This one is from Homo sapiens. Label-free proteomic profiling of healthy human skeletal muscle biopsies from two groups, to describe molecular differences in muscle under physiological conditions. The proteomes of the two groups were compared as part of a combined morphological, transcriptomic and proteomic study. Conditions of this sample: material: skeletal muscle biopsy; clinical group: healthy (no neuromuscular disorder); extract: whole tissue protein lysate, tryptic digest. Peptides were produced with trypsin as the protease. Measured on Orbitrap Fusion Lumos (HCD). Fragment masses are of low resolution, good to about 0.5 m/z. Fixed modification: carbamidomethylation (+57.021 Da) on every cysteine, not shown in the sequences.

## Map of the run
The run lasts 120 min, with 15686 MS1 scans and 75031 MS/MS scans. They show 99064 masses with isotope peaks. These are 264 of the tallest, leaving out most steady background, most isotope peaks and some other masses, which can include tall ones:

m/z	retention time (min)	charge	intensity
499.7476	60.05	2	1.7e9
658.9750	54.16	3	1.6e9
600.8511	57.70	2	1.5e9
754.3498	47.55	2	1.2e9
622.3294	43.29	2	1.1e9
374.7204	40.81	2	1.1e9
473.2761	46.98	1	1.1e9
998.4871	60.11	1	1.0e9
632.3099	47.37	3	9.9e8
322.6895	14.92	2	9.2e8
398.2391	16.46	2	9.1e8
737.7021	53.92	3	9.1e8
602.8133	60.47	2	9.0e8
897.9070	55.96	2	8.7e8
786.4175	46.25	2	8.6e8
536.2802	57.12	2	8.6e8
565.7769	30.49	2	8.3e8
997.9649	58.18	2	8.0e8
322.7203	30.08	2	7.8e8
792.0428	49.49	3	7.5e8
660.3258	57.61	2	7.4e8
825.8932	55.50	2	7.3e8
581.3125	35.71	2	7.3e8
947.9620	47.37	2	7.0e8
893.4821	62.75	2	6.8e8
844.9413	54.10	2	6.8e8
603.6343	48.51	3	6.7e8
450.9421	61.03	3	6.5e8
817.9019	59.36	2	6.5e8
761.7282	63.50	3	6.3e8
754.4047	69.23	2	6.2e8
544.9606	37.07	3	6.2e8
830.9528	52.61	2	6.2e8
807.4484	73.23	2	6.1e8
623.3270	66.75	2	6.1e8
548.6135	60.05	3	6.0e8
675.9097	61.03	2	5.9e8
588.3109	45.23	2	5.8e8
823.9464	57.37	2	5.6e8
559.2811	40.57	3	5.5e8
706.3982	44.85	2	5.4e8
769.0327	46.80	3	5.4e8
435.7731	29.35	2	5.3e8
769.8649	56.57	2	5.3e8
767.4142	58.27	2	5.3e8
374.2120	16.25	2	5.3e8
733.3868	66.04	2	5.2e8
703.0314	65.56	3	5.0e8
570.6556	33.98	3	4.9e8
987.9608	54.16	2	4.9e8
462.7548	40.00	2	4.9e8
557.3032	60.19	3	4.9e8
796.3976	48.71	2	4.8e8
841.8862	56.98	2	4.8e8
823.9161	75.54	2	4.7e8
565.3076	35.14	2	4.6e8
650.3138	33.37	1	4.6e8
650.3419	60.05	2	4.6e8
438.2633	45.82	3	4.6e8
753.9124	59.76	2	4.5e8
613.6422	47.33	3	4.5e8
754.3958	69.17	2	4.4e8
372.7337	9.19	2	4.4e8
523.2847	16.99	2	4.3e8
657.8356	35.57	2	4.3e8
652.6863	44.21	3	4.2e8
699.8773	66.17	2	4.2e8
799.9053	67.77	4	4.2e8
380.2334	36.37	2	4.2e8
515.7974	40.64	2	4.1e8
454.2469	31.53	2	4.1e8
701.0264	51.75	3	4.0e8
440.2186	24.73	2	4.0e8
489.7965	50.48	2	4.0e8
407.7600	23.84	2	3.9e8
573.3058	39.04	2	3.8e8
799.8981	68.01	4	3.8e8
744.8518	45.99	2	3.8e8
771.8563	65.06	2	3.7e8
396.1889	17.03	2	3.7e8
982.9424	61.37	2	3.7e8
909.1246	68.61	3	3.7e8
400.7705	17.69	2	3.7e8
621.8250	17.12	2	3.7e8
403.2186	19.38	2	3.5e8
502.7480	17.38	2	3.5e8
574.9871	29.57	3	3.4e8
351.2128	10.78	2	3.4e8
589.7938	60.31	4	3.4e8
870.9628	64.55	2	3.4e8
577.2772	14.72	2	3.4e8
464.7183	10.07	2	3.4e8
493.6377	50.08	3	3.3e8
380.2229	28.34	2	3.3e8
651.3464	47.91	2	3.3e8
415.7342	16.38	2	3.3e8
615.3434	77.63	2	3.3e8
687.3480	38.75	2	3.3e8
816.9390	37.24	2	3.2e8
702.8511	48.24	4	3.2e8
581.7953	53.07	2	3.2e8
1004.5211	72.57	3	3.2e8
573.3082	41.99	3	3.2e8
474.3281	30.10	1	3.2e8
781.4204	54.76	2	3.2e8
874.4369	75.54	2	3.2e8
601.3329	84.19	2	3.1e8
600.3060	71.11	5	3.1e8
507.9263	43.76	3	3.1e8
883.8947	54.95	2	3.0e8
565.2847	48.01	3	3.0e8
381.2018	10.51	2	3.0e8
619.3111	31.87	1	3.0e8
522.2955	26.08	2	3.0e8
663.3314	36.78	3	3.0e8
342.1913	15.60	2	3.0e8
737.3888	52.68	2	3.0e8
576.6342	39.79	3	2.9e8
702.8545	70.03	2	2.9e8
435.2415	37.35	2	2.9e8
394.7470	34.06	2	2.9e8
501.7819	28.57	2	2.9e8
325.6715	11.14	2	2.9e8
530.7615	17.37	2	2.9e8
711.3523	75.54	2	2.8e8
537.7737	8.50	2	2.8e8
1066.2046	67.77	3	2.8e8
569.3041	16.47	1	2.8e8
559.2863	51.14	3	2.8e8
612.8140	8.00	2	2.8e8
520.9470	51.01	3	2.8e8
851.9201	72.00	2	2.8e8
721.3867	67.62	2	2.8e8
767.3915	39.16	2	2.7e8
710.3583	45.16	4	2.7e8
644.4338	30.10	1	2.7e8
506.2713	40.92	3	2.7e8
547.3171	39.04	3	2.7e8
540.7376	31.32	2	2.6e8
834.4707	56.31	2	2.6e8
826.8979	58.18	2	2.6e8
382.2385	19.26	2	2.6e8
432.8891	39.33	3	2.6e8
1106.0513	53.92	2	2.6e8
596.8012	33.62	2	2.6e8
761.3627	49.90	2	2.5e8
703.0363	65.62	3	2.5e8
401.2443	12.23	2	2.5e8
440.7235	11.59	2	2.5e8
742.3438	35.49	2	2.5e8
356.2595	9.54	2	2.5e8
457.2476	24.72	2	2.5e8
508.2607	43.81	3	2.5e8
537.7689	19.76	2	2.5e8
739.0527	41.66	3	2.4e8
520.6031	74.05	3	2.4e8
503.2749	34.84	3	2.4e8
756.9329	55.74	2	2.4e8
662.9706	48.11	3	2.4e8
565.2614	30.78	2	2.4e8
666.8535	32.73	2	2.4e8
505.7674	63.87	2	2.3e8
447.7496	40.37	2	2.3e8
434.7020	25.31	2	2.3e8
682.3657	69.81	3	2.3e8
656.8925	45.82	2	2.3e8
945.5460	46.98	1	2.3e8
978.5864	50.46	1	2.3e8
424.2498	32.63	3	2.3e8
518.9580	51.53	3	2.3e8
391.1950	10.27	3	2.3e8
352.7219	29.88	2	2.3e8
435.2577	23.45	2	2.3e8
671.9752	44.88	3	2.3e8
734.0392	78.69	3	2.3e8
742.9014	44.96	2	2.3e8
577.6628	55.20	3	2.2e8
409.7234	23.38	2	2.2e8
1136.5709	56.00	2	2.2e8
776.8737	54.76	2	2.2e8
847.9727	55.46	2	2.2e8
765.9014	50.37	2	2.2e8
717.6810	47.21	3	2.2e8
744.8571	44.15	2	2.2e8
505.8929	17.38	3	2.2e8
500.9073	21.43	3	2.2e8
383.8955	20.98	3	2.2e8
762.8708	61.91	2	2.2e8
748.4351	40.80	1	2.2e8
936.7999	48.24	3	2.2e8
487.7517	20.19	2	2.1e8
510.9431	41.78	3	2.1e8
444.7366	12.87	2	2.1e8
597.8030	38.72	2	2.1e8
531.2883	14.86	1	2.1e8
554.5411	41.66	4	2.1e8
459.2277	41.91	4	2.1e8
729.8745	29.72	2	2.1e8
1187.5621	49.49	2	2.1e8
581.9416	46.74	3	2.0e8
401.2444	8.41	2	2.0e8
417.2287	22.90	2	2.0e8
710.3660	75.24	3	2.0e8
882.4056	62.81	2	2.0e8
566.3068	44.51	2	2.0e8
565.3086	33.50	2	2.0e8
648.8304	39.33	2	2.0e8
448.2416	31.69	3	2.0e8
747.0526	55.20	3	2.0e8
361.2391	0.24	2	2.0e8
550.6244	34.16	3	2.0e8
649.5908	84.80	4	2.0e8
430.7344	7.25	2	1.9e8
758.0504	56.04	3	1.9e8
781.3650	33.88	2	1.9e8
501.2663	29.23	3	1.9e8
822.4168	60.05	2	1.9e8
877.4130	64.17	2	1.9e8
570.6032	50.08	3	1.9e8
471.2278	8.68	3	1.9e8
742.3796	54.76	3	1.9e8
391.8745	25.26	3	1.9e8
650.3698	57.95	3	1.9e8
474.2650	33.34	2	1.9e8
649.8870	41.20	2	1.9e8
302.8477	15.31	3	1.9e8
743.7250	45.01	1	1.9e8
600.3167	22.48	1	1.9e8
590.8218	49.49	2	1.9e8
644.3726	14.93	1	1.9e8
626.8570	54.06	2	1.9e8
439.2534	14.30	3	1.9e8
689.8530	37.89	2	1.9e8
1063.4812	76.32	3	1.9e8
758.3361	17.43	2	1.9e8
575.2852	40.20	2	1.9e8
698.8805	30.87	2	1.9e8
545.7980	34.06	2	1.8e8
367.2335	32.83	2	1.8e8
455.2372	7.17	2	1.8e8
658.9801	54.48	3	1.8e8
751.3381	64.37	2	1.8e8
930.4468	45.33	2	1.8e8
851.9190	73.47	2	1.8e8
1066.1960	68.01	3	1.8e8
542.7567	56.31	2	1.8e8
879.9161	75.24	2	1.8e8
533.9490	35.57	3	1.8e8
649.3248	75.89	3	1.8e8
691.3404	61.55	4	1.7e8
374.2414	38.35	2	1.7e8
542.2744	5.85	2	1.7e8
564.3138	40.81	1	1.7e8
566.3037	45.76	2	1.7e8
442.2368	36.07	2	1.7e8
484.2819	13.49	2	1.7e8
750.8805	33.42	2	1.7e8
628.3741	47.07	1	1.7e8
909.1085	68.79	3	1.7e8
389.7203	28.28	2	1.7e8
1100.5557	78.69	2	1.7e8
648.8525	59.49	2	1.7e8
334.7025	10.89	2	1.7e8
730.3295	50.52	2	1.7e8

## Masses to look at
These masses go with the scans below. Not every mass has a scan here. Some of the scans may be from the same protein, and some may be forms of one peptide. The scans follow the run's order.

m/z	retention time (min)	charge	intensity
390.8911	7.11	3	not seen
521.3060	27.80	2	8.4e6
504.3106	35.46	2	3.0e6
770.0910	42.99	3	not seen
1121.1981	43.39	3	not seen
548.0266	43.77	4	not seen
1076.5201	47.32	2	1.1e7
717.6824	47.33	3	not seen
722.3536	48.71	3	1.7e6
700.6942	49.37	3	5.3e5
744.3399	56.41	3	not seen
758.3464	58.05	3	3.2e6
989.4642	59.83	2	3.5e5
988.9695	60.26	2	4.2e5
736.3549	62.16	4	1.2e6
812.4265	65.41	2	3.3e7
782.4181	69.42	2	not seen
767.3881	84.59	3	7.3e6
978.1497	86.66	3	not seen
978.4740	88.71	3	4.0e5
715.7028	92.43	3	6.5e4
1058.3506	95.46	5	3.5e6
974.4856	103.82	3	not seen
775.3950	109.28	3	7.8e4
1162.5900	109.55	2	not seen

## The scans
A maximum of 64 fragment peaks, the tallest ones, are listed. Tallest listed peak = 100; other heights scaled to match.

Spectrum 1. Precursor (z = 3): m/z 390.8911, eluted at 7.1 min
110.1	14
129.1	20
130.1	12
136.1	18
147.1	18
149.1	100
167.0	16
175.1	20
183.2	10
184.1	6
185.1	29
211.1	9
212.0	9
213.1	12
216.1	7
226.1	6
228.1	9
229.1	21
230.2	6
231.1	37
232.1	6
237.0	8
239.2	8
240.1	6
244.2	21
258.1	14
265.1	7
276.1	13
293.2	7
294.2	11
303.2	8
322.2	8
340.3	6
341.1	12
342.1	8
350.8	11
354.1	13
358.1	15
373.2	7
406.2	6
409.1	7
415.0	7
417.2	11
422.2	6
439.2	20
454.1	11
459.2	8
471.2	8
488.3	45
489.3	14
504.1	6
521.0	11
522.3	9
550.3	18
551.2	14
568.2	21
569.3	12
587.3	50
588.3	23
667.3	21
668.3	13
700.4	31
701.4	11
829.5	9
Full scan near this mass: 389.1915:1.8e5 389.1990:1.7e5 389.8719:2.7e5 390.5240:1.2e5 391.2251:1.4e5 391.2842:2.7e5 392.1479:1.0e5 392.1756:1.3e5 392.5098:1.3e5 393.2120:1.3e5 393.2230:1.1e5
Fragment matches:
175.1  y1 +R
303.2  y2 +K
417.2  y3 +N
488.3  y4 +A
587.3  y5 +V
294.2  y5^2
700.4  y6 +I
350.8  y6^2
829.5  y7 +E
228.1  b2 +LN
471.2  b4 +NE
406.2  y7-H2O^2
211.1  b2-NH3
454.1  b4-NH3
489.3  y4 isotope
588.3  y5 isotope
701.4  y6 isotope
Putative peptide: LNNEIVANKR - 99%

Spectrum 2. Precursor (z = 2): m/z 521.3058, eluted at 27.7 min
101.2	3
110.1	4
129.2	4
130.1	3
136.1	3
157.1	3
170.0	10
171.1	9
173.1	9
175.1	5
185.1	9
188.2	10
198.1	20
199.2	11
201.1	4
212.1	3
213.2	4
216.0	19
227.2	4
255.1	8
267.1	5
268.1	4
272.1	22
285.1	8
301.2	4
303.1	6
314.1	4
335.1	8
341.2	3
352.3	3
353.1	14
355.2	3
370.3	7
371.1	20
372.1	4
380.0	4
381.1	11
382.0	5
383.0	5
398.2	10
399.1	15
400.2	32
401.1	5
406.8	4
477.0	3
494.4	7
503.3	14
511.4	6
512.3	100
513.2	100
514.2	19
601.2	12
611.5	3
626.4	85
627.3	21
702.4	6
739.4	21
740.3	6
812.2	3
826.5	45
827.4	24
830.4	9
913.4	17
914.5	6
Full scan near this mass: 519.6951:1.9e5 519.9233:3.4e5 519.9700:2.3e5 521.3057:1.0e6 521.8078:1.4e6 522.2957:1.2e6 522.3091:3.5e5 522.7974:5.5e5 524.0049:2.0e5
Fragment matches:
175.1  y1 +R
272.1  y2 +P
400.2  y3 +Q
513.2  y4 +I
626.4  y5 +I
739.4  y6 +I
370.3  y6^2
826.5  y7 +S
913.4  y8 +S
216.0  b2 +QS
303.1  b3 +S
157.1  y1-H2O
255.1  y2-NH3
198.1  b2-H2O
285.1  b3-H2O
398.2  b4-H2O
399.1  b4-NH3
188.2  a2
512.3  precursor-H2O^2
401.1  y3 isotope
514.2  y4 isotope
627.3  y5 isotope
740.3  y6 isotope
827.4  y7 isotope
914.5  y8 isotope
Putative peptide: QSSIIIQPR - 99%

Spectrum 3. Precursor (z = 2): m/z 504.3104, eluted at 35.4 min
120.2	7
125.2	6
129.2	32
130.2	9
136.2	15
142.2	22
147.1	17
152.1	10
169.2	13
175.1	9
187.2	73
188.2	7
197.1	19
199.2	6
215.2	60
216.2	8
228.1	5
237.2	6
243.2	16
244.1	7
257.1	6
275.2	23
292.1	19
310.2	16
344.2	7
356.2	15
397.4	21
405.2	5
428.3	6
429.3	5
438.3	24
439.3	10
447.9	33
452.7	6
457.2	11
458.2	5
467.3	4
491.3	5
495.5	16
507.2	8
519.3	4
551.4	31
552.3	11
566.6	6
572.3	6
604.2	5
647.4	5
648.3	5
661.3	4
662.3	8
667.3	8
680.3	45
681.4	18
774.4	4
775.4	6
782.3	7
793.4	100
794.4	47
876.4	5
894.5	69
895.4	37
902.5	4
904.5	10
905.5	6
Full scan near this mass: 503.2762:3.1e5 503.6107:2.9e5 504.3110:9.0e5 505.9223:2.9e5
Fragment matches:
147.1  y1 +K
275.2  y2 +K
438.3  y3 +Y
551.4  y4 +L
680.3  y5 +E
793.4  y6 +L
397.4  y6^2
894.5  y7 +T
447.9  y7^2
215.2  b2 +LT
457.2  b4 +LE
257.1  y2-H2O
662.3  y5-H2O
775.4  y6-H2O
876.4  y7-H2O
197.1  b2-H2O
310.2  b3-H2O
187.2  a2
495.5  precursor-H2O^2
136.2  imm. Y
458.2  b4 isotope
681.4  y5 isotope
794.4  y6 isotope
895.4  y7 isotope
Putative peptide: LTLELYKK - 99%

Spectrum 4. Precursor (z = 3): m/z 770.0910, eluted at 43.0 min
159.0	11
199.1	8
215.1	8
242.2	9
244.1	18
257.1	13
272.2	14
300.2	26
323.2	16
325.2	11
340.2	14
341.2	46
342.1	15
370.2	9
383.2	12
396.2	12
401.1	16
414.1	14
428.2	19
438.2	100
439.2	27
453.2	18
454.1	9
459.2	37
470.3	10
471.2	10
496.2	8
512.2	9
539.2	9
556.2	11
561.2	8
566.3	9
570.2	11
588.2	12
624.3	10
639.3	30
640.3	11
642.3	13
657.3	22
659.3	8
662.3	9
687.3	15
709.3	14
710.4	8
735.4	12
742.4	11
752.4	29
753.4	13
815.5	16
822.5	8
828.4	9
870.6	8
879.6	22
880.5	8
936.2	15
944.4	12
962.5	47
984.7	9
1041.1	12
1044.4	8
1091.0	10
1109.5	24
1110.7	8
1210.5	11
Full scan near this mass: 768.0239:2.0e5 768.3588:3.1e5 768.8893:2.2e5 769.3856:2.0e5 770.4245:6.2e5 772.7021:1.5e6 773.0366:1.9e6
Fragment matches:
244.1  y2 +PK
438.2  y4 +PP
709.3  y7 +SAI
822.5  y8 +I
1041.1  y19^2
1091.0  y20^2 +V
470.3  b4
642.3  b6 +GD
828.4  b8 +SV
496.2  b13^3
879.6  b16^2 +ISA
936.2  b17^2 +I
453.2  b4-NH3
870.6  b16-H2O^2
323.2  b3-H2O or y3-H2O
341.2  y3 or b3
556.2  y10^2 or y15^3
984.7  y18^2 or b18^2
439.2  y4 isotope
710.4  y7 isotope
Putative peptide: KVLEGDSVKLECQISAIPPPK - 99%

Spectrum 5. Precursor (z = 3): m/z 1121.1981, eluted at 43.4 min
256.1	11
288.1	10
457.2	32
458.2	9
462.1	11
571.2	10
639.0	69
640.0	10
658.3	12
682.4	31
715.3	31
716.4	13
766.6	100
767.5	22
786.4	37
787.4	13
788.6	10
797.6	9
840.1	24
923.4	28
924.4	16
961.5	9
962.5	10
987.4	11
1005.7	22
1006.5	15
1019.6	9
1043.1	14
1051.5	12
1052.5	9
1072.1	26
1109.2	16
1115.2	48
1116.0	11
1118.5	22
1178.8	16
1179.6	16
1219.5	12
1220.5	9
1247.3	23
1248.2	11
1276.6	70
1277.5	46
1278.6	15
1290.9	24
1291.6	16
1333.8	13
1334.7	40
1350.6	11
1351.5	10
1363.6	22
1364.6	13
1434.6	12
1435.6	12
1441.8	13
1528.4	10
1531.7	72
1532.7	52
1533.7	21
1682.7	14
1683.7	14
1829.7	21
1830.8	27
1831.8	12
Fragment matches: -
Putative peptide: no reliable match

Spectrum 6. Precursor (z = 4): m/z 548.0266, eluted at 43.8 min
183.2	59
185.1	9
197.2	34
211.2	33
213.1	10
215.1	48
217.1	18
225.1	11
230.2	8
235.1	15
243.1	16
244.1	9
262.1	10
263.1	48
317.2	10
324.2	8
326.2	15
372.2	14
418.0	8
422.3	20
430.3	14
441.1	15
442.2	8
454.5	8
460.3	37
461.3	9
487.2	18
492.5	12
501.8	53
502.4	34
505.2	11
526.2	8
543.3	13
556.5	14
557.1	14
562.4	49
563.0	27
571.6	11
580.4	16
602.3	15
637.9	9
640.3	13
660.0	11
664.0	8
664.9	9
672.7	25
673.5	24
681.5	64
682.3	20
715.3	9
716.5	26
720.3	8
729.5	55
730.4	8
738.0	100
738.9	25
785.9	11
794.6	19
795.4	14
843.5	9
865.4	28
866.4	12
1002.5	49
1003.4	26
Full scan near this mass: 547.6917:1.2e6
Fragment matches:
262.1  y2 +DK
460.3  y4 +PT
1002.5  y9
501.8  y9^2
580.4  y10^2 +R[+0.9840]
637.9  y11^2 +D
681.5  y12^2 +S
738.0  y13^2 +I
794.6  y14^2 +I
562.4  y15^3 +P
243.1  b2 +EL
505.2  b4 +FD
602.3  b5 +P
715.3  b6 +I
720.3  b13^2
225.1  b2-H2O
372.2  b3-H2O
487.2  b4-H2O
215.1  a2
865.4  y8 or b15^2
461.3  y4 isotope
1003.4  y9 isotope
Putative peptide: ELFDPIISDR[+0.9840]HGGYKPTDK - 80%

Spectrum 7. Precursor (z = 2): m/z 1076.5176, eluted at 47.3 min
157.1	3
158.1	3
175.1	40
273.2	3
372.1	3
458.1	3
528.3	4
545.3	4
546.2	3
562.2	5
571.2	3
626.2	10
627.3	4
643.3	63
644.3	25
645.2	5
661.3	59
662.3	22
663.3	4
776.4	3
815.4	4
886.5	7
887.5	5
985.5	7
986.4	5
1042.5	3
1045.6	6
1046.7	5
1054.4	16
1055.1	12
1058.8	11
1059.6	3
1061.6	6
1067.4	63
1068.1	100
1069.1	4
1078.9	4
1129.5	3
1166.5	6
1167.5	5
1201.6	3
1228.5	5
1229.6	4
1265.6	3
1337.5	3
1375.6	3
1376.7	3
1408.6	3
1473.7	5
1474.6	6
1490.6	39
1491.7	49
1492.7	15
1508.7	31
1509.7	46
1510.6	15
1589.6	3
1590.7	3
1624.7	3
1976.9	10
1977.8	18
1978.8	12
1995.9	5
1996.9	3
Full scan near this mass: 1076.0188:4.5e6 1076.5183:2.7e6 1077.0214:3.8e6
Fragment matches: -
Putative peptide: unidentified

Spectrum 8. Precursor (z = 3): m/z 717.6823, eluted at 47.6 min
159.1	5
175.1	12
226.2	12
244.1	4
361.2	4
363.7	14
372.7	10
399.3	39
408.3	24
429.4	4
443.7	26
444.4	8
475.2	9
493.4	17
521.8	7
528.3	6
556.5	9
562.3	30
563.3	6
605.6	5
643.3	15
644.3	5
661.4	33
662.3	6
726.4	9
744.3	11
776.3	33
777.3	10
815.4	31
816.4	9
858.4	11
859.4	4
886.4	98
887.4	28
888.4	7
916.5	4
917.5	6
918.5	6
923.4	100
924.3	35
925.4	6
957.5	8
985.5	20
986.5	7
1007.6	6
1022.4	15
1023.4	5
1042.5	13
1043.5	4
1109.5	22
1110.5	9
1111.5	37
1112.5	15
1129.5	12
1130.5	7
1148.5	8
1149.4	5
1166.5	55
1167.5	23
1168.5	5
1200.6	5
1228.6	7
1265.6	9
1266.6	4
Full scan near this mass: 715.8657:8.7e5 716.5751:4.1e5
Fragment matches:
175.1  y1 +R
361.2  y3 +AD
475.2  y4 +N
562.3  y5 +S
661.4  y6 +V
776.3  y7 +D
923.4  y8 +F
1022.4  y9 +V
1109.5  y10 +S
1166.5  y11 +G
1265.6  y12 +V
528.3  b6
643.3  b7 +D
744.3  b8 +T
372.7  b8^2
815.4  b9 +A
408.3  b9^2
886.4  b10 +A
443.7  b10^2
985.5  b11 +V
493.4  b11^2
1042.5  b12 +G
521.8  b12^2
1129.5  b13 +S
1228.6  b14 +V
1148.5  y11-H2O
726.4  b8-H2O
1111.5  b13-H2O
556.5  b13-H2O^2
858.4  a10
563.3  y5 isotope
662.3  y6 isotope
777.3  y7 isotope
816.4  b9 isotope
887.4  b10 isotope
924.3  y8 isotope
986.5  b11 isotope
1023.4  y9 isotope
1043.5  b12 isotope
1110.5  y10 isotope
1112.5  b13-H2O isotope
1130.5  b13 isotope
1149.4  y11-H2O isotope
1167.5  y11 isotope
1266.6  y12 isotope
Putative peptide: RGTGGVDTAAVGSVFDVSNADR - 90%

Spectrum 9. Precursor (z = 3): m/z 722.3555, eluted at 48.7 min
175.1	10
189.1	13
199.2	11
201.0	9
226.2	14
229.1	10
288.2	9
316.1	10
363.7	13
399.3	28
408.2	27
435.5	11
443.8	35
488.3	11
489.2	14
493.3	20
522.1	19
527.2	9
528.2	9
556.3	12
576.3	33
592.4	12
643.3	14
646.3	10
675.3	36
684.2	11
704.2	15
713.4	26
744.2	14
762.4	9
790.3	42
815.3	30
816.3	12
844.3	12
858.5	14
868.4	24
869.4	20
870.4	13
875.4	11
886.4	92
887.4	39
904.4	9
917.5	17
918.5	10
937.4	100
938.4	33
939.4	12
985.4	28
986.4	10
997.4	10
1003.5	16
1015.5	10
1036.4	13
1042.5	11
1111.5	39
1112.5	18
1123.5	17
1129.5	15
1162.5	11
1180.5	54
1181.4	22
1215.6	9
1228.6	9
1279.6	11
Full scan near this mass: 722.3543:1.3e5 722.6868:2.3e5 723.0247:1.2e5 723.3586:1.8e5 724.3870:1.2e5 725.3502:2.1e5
Compared with scan 8, the neutral mass is about 14.02 Da heavier. The peaks in common include scan 8's b9^2, b10, b10^2, b11, b11^2, b12, b13 and b14. Shifted by that mass: scan 8's y1 to 189.1, y4 to 489.2, y5 to 576.3, y6 to 675.3, y7 to 790.3.
Fragment matches:
189.1  y1 +R[+14.0157]
489.2  y4 +NAD
576.3  y5 +S
675.3  y6 +V
790.3  y7 +D
937.4  y8 +F
1036.4  y9 +V
1123.5  y10 +S
1180.5  y11 +G
1279.6  y12 +V
643.3  b7
744.2  b8 +T
815.3  b9 +A
408.2  b9^2
886.4  b10 +A
443.8  b10^2
985.4  b11 +V
493.3  b11^2
1042.5  b12 +G
1129.5  b13 +S
1228.6  b14 +V
1162.5  y11-H2O
868.4  b10-H2O
1111.5  b13-H2O
556.3  b13-H2O^2
816.3  b9 isotope
887.4  b10 isotope
938.4  y8 isotope
986.4  b11 isotope
1112.5  b13-H2O isotope
1181.4  y11 isotope
Putative peptide: RGTGGVDTAAVGSVFDVSNADR[+14.0157] - 60% / RGTGGVDTAAVGSVFDVSNAD[+14.0157]R - 25%
The doubt is over which residue is modified.

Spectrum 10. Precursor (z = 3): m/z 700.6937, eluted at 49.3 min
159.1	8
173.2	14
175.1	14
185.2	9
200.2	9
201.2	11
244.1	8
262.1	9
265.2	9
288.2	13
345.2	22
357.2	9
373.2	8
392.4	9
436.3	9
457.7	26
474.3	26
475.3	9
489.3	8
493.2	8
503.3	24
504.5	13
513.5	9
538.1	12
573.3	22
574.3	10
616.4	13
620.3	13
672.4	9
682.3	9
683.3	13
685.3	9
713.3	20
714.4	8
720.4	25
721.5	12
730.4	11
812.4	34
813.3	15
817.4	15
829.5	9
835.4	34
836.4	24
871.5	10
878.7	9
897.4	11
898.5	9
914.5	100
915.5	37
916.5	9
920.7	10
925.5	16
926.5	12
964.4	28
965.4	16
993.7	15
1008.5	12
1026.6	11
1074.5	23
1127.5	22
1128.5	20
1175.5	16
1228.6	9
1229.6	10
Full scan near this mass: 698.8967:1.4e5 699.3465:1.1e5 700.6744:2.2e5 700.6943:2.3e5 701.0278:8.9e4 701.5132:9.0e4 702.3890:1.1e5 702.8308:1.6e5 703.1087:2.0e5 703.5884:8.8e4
Fragment matches:
175.1  y1 +R
288.2  y2 +L
345.2  y3 +G
173.2  y3^2
503.3  y5 +GT
616.4  y6 +L
730.4  y7 +N
817.4  y8 +S
914.5  y9 +P
457.7  y9^2
1074.5  y10 +C
538.1  y10^2
1175.5  y11 +T
620.3  y17^3
993.7  y18^2 +Q
493.2  b4
713.3  b6 +GY
357.2  b6^2
812.4  b7 +V
925.5  b8 +L
1026.6  b9 +T
878.7  b16^2
1008.5  b9-H2O
685.3  a6 or y13-H2O^2
897.4  a8 or y9-NH3
714.4  b6 isotope
813.3  b7 isotope
915.5  y9 isotope
926.5  b8 isotope
Putative peptide: NQHLGYVLTCPSNLGTGLR - 99%

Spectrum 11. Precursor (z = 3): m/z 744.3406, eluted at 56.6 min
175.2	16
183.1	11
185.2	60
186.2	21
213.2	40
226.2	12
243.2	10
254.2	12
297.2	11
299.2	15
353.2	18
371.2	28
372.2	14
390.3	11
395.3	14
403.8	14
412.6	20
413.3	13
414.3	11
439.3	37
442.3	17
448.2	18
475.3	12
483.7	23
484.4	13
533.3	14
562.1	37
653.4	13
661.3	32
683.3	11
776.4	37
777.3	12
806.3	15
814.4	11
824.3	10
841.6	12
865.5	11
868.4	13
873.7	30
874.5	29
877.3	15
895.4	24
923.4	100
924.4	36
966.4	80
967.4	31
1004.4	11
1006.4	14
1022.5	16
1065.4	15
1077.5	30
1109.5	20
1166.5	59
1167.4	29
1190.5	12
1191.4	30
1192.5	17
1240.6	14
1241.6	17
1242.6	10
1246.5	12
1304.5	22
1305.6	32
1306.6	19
Relative to scan 8, this peptide measures about 79.97 Da heavier. Shared peaks include that scan's y1, y4, y6, y7, y8, y9, y10 and y11. Moved by the same mass, divided by the ion's charge: scan 8's b8 to 824.3, b8^2 to 412.6, b9 to 895.4, b9^2 to 448.2, b10 to 966.4.
Fragment matches:
175.2  y1 +R
475.3  y4 +NAD
661.3  y6 +VS
776.4  y7 +D
923.4  y8 +F
1022.5  y9 +V
1109.5  y10 +S
1166.5  y11 +G
395.3  b3 +RGT[+79.9663]
824.3  b8
412.6  b8^2
895.4  b9 +A
448.2  b9^2
966.4  b10 +A
483.7  b10^2
1065.4  b11 +V
533.3  b11^2
297.2  b3-H3PO4
806.3  b8-H2O
877.3  b9-H2O
868.4  b10-H3PO4
484.4  b11-H3PO4^2
562.1  y5 or b12^2
777.3  y7 isotope
924.4  y8 isotope
967.4  b10 isotope
1167.4  y11 isotope
Putative peptide: RGT[+79.9663]GGVDTAAVGSVFDVSNADR - 70% / RGTGGVDT[+79.9663]AAVGSVFDVSNADR - 10%
The doubt is over which residue is modified.

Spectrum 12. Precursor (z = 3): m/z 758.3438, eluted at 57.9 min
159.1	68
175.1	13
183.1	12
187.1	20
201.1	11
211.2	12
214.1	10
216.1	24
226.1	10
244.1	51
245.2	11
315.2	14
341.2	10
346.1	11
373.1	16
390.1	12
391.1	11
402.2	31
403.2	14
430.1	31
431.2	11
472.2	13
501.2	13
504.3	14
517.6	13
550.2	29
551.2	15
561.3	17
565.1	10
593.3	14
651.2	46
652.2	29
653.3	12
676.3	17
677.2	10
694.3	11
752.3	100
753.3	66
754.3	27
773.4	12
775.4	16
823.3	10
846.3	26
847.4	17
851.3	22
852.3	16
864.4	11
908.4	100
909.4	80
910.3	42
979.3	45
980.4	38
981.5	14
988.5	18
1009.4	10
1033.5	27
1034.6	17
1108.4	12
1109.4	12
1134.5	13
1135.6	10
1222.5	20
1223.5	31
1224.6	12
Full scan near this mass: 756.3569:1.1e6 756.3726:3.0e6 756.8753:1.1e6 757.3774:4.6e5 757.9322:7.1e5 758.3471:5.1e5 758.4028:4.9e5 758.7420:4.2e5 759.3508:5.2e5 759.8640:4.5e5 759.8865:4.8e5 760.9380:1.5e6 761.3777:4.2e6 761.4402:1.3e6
Fragment matches:
175.1  y1 +R
390.1  y3 +NT
550.2  y4 +C
651.2  y5 +T
752.3  y6 +T
851.3  y7 +V
908.4  y8 +G
979.3  y9 +A
1108.4  y10 +E
1223.5  y11 +N[+0.9840]
187.1  b2 +DA
244.1  b3 +G
430.1  b4 +W
593.3  b5 +Y
694.3  b6 +T
373.1  y3-NH3
226.1  b3-H2O
676.3  b6-H2O
775.4  b7-H2O
216.1  a3
159.1  imm. W
431.2  b4 isotope
852.3  y7 isotope
1224.6  y11 isotope
Putative peptide: DAGWYTVSAVN[+0.9840]EAGVTTCNTR - 75% / DAGWYTVSAVNEAGVTTCN[+0.9840]TR - 15%
The doubt is over which residue is modified.

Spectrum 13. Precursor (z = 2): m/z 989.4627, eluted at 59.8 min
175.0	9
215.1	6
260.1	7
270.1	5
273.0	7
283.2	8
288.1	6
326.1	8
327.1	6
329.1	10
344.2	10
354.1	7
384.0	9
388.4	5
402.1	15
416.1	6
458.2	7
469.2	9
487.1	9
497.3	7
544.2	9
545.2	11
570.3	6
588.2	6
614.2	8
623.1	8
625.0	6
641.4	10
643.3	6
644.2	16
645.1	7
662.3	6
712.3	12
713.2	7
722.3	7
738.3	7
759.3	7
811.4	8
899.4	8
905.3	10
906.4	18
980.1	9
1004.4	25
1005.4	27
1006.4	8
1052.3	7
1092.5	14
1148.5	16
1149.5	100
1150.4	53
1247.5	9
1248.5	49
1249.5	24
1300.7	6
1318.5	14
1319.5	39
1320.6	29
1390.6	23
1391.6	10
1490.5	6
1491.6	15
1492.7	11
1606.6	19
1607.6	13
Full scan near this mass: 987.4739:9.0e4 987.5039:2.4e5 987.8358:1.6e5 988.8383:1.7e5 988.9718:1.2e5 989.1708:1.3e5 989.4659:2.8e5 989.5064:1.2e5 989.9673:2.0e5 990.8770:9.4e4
Fragment matches:
175.0  y1 +R
458.2  y4 +N[-17.0265]AD
545.2  y5 +S
644.2  y6 +V
759.3  y7 +D
906.4  y8 +F
1005.4  y9 +V
1092.5  y10 +S
1149.5  y11 +G
1248.5  y12 +V
1319.5  y13 +A
1390.6  y14 +A
1491.6  y15 +T
1606.6  y16 +D
487.1  b6
588.2  b7 +T
354.1  b5-H2O
469.2  b6-H2O
570.3  b7-H2O
641.4  b8-H2O
712.3  b9-H2O
811.4  b10-H2O
344.2  a5
645.1  y6 isotope
1006.4  y9 isotope
1150.4  y11 isotope
1249.5  y12 isotope
1320.6  y13 isotope
1391.6  y14 isotope
1492.7  y15 isotope
1607.6  y16 isotope
Putative peptide: GTGGVDTAAVGSVFDVSN[-17.0265]ADR - 50%

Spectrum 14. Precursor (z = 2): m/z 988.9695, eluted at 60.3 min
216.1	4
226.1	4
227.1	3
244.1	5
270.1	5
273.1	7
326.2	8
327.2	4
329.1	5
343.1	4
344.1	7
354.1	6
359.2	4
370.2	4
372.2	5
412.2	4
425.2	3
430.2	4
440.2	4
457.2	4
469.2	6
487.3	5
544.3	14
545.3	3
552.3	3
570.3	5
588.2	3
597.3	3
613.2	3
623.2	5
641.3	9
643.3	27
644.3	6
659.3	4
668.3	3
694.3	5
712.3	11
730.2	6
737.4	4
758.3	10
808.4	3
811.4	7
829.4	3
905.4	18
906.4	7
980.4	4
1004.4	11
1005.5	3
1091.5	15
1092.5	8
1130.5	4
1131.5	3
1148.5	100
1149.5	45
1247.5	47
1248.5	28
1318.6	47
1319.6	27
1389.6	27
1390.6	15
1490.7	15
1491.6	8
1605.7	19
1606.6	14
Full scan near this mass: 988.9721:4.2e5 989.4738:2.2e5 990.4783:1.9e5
Fragment matches:
343.1  y3 +AD[-18.0106]R
457.2  y4 +N
544.3  y5 +S
643.3  y6 +V
758.3  y7 +D
905.4  y8 +F
1004.4  y9 +V
1091.5  y10 +S
1148.5  y11 +G
1247.5  y12 +V
1318.6  y13 +A
1389.6  y14 +A
1490.7  y15 +T
1605.7  y16 +D
216.1  b3 +GTG
273.1  b4 +G
372.2  b5 +V
487.3  b6 +D
588.2  b7 +T
659.3  b8 +A
730.2  b9 +A
829.4  b10 +V
326.2  y3-NH3
1130.5  y11-H2O
354.1  b5-H2O
469.2  b6-H2O
570.3  b7-H2O
641.3  b8-H2O
712.3  b9-H2O
811.4  b10-H2O
344.1  a5
545.3  y5 isotope
644.3  y6 isotope
906.4  y8 isotope
1005.5  y9 isotope
1092.5  y10 isotope
1149.5  y11 isotope
1248.5  y12 isotope
1319.6  y13 isotope
1390.6  y14 isotope
1491.6  y15 isotope
1606.6  y16 isotope
Putative peptide: GTGGVDTAAVGSVFDVSNAD[-18.0106]R - 85%

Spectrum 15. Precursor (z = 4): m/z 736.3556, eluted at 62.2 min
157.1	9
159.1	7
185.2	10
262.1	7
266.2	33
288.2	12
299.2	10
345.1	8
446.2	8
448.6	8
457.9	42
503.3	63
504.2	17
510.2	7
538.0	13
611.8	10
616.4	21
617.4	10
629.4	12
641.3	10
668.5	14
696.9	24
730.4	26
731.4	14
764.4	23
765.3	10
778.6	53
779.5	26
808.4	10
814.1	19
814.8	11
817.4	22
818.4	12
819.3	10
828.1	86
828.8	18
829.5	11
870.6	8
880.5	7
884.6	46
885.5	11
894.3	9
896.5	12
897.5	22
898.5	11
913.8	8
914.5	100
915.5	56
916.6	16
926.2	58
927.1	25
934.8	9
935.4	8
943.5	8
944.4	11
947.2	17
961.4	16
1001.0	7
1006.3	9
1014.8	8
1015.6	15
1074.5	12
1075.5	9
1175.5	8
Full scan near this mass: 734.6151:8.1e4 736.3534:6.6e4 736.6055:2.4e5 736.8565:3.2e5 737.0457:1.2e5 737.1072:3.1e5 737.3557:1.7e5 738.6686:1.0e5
Against scan 10, this peptide measures about 842.33 Da heavier. Shared peaks include that scan's y6, y7, y8, y9, y9^2, y10, y10^2 and y11. Moved by the same mass, divided by the ion's charge: that scan's b6^2 to 778.6 (b13^2 here).
Fragment matches:
288.2  y2 +LR
446.2  y4 +TG
503.3  y5 +G
616.4  y6 +L
730.4  y7 +N
817.4  y8 +S
914.5  y9 +P
457.9  y9^2
1074.5  y10 +C
538.0  y10^2
1175.5  y11 +T
266.2  b3 +AGH
510.2  b5 +PF
611.8  b10^2
668.5  b11^2 +L
696.9  b12^2 +G
778.6  b13^2 +Y
828.1  b14^2 +V
884.6  b15^2 +L
935.4  b16^2 +T
157.1  y1-H2O
896.5  y9-H2O
897.5  y9-NH3
926.2  b16-H2O^2
345.1  y3 or b4-H2O
159.1  imm. W
504.2  y5 isotope
617.4  y6 isotope
731.4  y7 isotope
818.4  y8 isotope
898.5  y9-NH3 isotope
915.5  y9 isotope
1075.5  y10 isotope
Putative peptide: AGHPFM[+15.9949]WNQHLGYVLTCPSNLGTGLR - 85%

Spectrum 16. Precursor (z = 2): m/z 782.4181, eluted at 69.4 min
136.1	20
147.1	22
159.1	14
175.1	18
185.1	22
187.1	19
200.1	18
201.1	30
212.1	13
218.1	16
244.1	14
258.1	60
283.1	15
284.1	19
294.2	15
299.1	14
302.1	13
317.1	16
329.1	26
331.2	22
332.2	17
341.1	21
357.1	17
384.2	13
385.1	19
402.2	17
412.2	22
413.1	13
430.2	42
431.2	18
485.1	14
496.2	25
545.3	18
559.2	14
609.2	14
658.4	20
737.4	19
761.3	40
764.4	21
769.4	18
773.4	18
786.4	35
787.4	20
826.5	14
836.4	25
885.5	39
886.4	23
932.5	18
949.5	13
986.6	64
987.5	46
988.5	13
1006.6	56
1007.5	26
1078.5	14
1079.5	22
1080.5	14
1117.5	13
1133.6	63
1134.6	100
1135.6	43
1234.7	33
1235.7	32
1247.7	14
Fragment matches:
147.1  y1 +K
218.1  y2 +A
331.2  y3 +L
545.3  y5 +DV
658.4  y6 +L
787.4  y7 +Q[+0.9840]
987.5  y9 +TV
1134.6  y10 +F
1235.7  y11 +T
258.1  b3 +AGE
329.1  b4 +A
200.1  y2-H2O
201.1  y2-NH3
559.2  b6-H2O
402.2  a5
412.2  y4-H2O or b5-H2O
430.2  b5 or y4
1117.5  b11-NH3 or y10-NH3
773.4  precursor-H2O^2
988.5  y9 isotope
1135.6  y10 isotope
Putative peptide: AGEATFTVQ[+0.9840]LDVLAK - 45% / AGEATFTVQLDVLAK selected as M+1 - 5%
Deamidation and a 13C precursor both add about 1 Da.

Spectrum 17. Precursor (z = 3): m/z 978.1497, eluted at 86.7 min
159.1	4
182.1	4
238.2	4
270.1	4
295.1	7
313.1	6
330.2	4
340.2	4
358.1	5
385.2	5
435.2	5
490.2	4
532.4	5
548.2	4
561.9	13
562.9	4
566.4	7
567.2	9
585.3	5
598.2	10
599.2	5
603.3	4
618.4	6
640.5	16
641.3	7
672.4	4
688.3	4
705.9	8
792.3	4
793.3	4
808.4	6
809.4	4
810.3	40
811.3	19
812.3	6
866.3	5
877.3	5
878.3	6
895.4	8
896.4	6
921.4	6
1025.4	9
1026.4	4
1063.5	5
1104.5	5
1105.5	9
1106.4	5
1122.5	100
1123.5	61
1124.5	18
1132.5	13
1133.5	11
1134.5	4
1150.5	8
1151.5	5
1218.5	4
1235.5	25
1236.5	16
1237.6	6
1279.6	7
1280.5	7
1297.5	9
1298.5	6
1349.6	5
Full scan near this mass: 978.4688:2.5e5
Fragment matches:
435.2  y4
598.2  y5 +Y
810.3  y7 +PD
1025.4  y9 +SQ
1122.5  y10 +P
561.9  y10^2
1235.5  y11 +L
618.4  y11^2
566.4  b5
808.4  b7 +NQ
895.4  b8 +S
1063.5  b10 +PA
1150.5  b11 +S
1297.5  b12 +F
705.9  b13^2 +L
792.3  y7-H2O
921.4  y8-NH3
1104.5  y10-H2O
1105.5  y10-NH3
1218.5  y11-NH3
385.2  b4-H2O
548.2  b5-H2O
877.3  b8-H2O
878.3  b8-NH3
1132.5  b11-H2O
1279.6  b12-H2O
1280.5  b12-NH3
599.2  y5 isotope
811.3  y7 isotope
896.4  b8 isotope
1026.4  y9 isotope
1106.4  y10-NH3 isotope
1123.5  y10 isotope
1151.5  b11 isotope
1236.5  y11 isotope
1298.5  b12 isotope
Putative peptide: VTTTYNQSPASFLSSILPSQPDYNSSK - 90%

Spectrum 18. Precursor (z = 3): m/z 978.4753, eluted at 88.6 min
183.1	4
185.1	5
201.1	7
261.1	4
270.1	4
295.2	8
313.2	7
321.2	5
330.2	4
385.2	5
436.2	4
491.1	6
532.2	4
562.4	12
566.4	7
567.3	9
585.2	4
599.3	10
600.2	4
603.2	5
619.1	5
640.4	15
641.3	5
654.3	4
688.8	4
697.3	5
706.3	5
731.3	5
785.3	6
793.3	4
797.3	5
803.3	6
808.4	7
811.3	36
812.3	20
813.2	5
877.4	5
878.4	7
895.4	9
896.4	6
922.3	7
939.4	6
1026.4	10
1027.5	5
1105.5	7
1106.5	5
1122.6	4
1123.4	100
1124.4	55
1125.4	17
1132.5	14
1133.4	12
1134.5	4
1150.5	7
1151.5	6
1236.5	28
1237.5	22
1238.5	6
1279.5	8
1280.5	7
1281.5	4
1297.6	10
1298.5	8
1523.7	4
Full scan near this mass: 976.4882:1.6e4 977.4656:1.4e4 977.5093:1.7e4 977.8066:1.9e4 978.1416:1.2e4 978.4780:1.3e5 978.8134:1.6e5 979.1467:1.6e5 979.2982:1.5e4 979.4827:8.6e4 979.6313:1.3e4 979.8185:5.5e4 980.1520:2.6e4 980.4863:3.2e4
Relative to scan 17, the neutral mass is about 0.98 Da heavier. The peaks in common include scan 17's b7, b8, b11, b12 and y10^2.
Fragment matches:
321.2  y3 +SSK
436.2  y4 +N[+0.9840]
599.3  y5 +Y
811.3  y7 +PD
939.4  y8 +Q
1026.4  y9 +S
1123.4  y10 +P
562.4  y10^2
1236.5  y11 +L
1523.7  y14 +SSI
201.1  b2 +VT
808.4  b7
895.4  b8 +S
1150.5  b11 +PAS
1297.6  b12 +F
793.3  y7-H2O
922.3  y8-NH3
1105.5  y10-H2O
183.1  b2-H2O
385.2  b4-H2O
877.4  b8-H2O
878.4  b8-NH3
1132.5  b11-H2O
1279.5  b12-H2O
600.2  y5 isotope
812.3  y7 isotope
896.4  b8 isotope
1027.5  y9 isotope
1124.4  y10 isotope
1151.5  b11 isotope
1237.5  y11 isotope
1298.5  b12 isotope
Putative peptide: VTTTYNQSPASFLSSILPSQPDYN[+0.9840]SSK - 98%

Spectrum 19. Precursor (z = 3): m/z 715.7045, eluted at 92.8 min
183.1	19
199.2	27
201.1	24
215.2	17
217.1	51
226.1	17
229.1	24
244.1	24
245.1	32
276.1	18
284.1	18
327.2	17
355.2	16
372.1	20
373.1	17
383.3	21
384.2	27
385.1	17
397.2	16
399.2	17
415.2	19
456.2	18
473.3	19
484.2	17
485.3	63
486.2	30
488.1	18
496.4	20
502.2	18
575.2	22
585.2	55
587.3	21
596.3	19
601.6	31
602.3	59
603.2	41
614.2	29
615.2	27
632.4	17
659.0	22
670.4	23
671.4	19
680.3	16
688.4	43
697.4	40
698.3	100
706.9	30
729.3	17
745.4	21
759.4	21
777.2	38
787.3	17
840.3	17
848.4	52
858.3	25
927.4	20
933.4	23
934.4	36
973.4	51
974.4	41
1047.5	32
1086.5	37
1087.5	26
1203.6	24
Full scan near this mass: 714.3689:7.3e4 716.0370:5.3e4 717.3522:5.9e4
Fragment matches:
485.3  y4
729.3  y6 +DE
858.3  y7 +E
973.4  y8 +D
1086.5  y9 +L
245.1  b2 +MI
575.2  b6
632.4  b7 +G
745.4  b8 +I
473.3  b10^2 +IS
596.3  y5-H2O
415.2  b4-H2O
927.4  b10-H2O
217.1  a2
614.2  y5 or b7-H2O
840.3  y7-H2O or b9-H2O
1087.5  y9 isotope
Putative peptide: MITSAAGIISLLDEDEPQLK selected as M+1 - 65%

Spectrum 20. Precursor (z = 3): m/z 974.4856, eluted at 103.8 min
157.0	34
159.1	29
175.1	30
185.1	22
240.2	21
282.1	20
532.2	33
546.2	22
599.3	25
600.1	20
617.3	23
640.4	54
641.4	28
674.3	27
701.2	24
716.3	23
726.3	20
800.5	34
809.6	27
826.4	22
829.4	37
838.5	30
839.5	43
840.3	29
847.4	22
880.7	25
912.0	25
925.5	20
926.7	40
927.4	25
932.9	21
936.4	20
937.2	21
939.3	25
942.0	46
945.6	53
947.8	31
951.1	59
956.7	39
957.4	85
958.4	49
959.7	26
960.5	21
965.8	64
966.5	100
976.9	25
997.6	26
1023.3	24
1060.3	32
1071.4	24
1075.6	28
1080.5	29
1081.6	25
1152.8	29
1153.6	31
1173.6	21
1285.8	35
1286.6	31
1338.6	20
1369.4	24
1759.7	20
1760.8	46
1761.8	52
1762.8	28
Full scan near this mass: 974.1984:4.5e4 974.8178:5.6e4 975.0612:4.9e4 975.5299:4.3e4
Fragment matches:
175.1  y1 +R
726.3  y5
839.5  y6 +I
926.7  y7 +S
1285.8  y10 +TEE
1759.7  y14
937.2  y15^2 +L
1152.8  y19^2
826.4  y21^3 +TA
945.6  y24^3 +PPY
185.1  b2 +SP
282.1  b3 +P
546.2  b5 +YT
617.3  b6 +A
599.3  b6-H2O
809.6  b15-H2O^2
157.0  a2 or y1-H2O
880.7  y14^2 or y22^3
840.3  y6 isotope
Putative peptide: SPPYTAFLGNLPYDVTEESIKEFFR selected as M+1 - 70% / SPPYTAFLGN[+0.9840]LPYDVTEESIKEFFR - 10%
Deamidation and a 13C precursor both add about 1 Da.

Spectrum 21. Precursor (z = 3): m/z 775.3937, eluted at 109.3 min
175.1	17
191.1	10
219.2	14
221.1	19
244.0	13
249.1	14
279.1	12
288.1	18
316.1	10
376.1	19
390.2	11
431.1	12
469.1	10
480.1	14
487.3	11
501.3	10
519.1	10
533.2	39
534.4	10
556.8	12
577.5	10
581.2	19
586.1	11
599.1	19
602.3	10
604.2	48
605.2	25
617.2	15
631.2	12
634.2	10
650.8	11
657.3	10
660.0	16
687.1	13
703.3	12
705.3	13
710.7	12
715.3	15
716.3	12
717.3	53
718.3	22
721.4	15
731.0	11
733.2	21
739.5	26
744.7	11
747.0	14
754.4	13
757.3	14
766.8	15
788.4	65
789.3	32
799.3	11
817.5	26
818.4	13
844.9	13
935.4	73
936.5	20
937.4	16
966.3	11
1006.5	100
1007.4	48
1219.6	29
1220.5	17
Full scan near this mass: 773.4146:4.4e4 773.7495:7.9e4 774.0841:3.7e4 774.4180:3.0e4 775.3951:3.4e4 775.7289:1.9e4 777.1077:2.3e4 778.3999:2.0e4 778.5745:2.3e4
Fragment matches:
175.1  y1 +R
288.1  y2 +L
533.2  y4 +NM
604.2  y5 +A
717.3  y6 +L
788.4  y7 +A
935.4  y8 +F
1006.5  y9 +A
249.1  b2 +TF
634.2  b6
733.2  b7 +V
660.0  b13^2
617.2  b6-NH3
715.3  b7-H2O
650.8  b13-H2O^2
221.1  a2
705.3  a7
431.1  b4-H2O or b9^2
1219.6  y11 or b12
534.4  y4 isotope
605.2  y5 isotope
718.3  y6 isotope
789.3  y7 isotope
936.5  y8 isotope
1007.4  y9 isotope
Putative peptide: TFSLANVGADENVAFALANMLR - 99%

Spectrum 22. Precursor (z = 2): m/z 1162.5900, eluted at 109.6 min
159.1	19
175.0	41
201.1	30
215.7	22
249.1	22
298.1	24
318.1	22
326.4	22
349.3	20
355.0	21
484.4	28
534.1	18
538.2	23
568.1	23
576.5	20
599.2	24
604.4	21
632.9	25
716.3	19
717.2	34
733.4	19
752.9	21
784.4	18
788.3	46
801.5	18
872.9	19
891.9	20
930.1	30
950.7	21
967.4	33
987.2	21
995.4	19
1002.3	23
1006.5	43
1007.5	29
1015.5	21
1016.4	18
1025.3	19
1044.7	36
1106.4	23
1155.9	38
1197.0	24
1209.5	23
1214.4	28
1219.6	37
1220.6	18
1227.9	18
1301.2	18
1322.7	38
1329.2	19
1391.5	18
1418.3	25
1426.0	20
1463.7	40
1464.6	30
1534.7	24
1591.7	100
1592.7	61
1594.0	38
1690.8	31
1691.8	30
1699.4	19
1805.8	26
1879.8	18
The same neutral mass as scan 21, in a different charge state and at about the same time. The peaks in common include that scan's b2, b7, y1, y5, y6, y7 and y9.
Fragment matches:
175.0  y1 +R
604.4  y5
717.2  y6 +L
788.3  y7 +A
1006.5  y9 +AF
1219.6  y11 +NV
1463.7  y13 +DE
1534.7  y14 +A
1591.7  y15 +G
1690.8  y16 +V
249.1  b2 +TF
733.4  b7
318.1  b3-H2O
716.3  b7-NH3
1007.5  y9 isotope
1220.6  y11 isotope
1464.6  y13 isotope
1592.7  y15 isotope
1691.8  y16 isotope
Putative peptide: TFSLANVGADENVAFALANMLR - 99%

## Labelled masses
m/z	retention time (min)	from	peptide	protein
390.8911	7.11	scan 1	LNNEIVANKR	LMOD3
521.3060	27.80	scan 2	QSSIIIQPR	MYOT
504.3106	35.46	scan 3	LTLELYKK	CKM
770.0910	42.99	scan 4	KVLEGDSVKLECQISAIPPPK	MYOT
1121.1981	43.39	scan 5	not assigned	-
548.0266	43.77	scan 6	ELFDPIISDR[+0.9840]HGGYKPTDK (uncertain)	CKM, if the peptide is right
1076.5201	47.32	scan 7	not assigned	-
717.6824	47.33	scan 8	RGTGGVDTAAVGSVFDVSNADR	CKM
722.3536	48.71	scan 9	RGTGGVDTAAVGSVFDVSNADR[+14.0157] (site uncertain)	CKM
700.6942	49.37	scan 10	NQHLGYVLTCPSNLGTGLR	CKM
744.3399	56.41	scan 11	RGT[+79.9663]GGVDTAAVGSVFDVSNADR (uncertain)	CKM, if the peptide is right
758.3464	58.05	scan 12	DAGWYTVSAVN[+0.9840]EAGVTTCNTR (site uncertain)	MYOT
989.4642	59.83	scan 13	GTGGVDTAAVGSVFDVSN[-17.0265]ADR (uncertain)	CKM, if the peptide is right
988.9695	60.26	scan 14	GTGGVDTAAVGSVFDVSNAD[-18.0106]R	CKM
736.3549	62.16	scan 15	AGHPFM[+15.9949]WNQHLGYVLTCPSNLGTGLR	CKM
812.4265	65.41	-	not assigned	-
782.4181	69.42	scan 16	AGEATFTVQ[+0.9840]LDVLAK (only a guess)	MYOT, if the peptide is right
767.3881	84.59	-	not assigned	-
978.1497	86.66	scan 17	VTTTYNQSPASFLSSILPSQPDYNSSK	MYOT
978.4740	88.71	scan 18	VTTTYNQSPASFLSSILPSQPDYN[+0.9840]SSK	MYOT
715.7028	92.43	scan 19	MITSAAGIISLLDEDEPQLK selected as M+1 (uncertain)	PSMD1, if the peptide is right
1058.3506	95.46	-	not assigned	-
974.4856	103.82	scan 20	SPPYTAFLGNLPYDVTEESIKEFFR selected as M+1 (uncertain)	EIF4B, if the peptide is right
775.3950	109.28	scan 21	TFSLANVGADENVAFALANMLR	LMOD3
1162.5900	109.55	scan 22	TFSLANVGADENVAFALANMLR	LMOD3

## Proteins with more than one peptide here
- Scans 1, 21 and 22: 2 peptides of Leiomodin-3 (LMOD3, Q0VAK6). These scans cover residues 123-132 and 286-307 of its 560 residues.
- Scans 2, 4, 12, 17 and 18: 4 peptides of Myotilin (MYOT, Q9UBF9). These scans cover residues 37-45, 85-111, 359-379 and 417-437 of its 498 residues. Scan 16 may belong here too.
- Scans 3, 8, 9, 10, 14 and 15: 5 peptides of Creatine kinase M-type (CKM, P06732). These scans cover residues 34-41, 267-292 and 320-341 of its 381 residues. Scans 6, 11 and 13 may belong here too.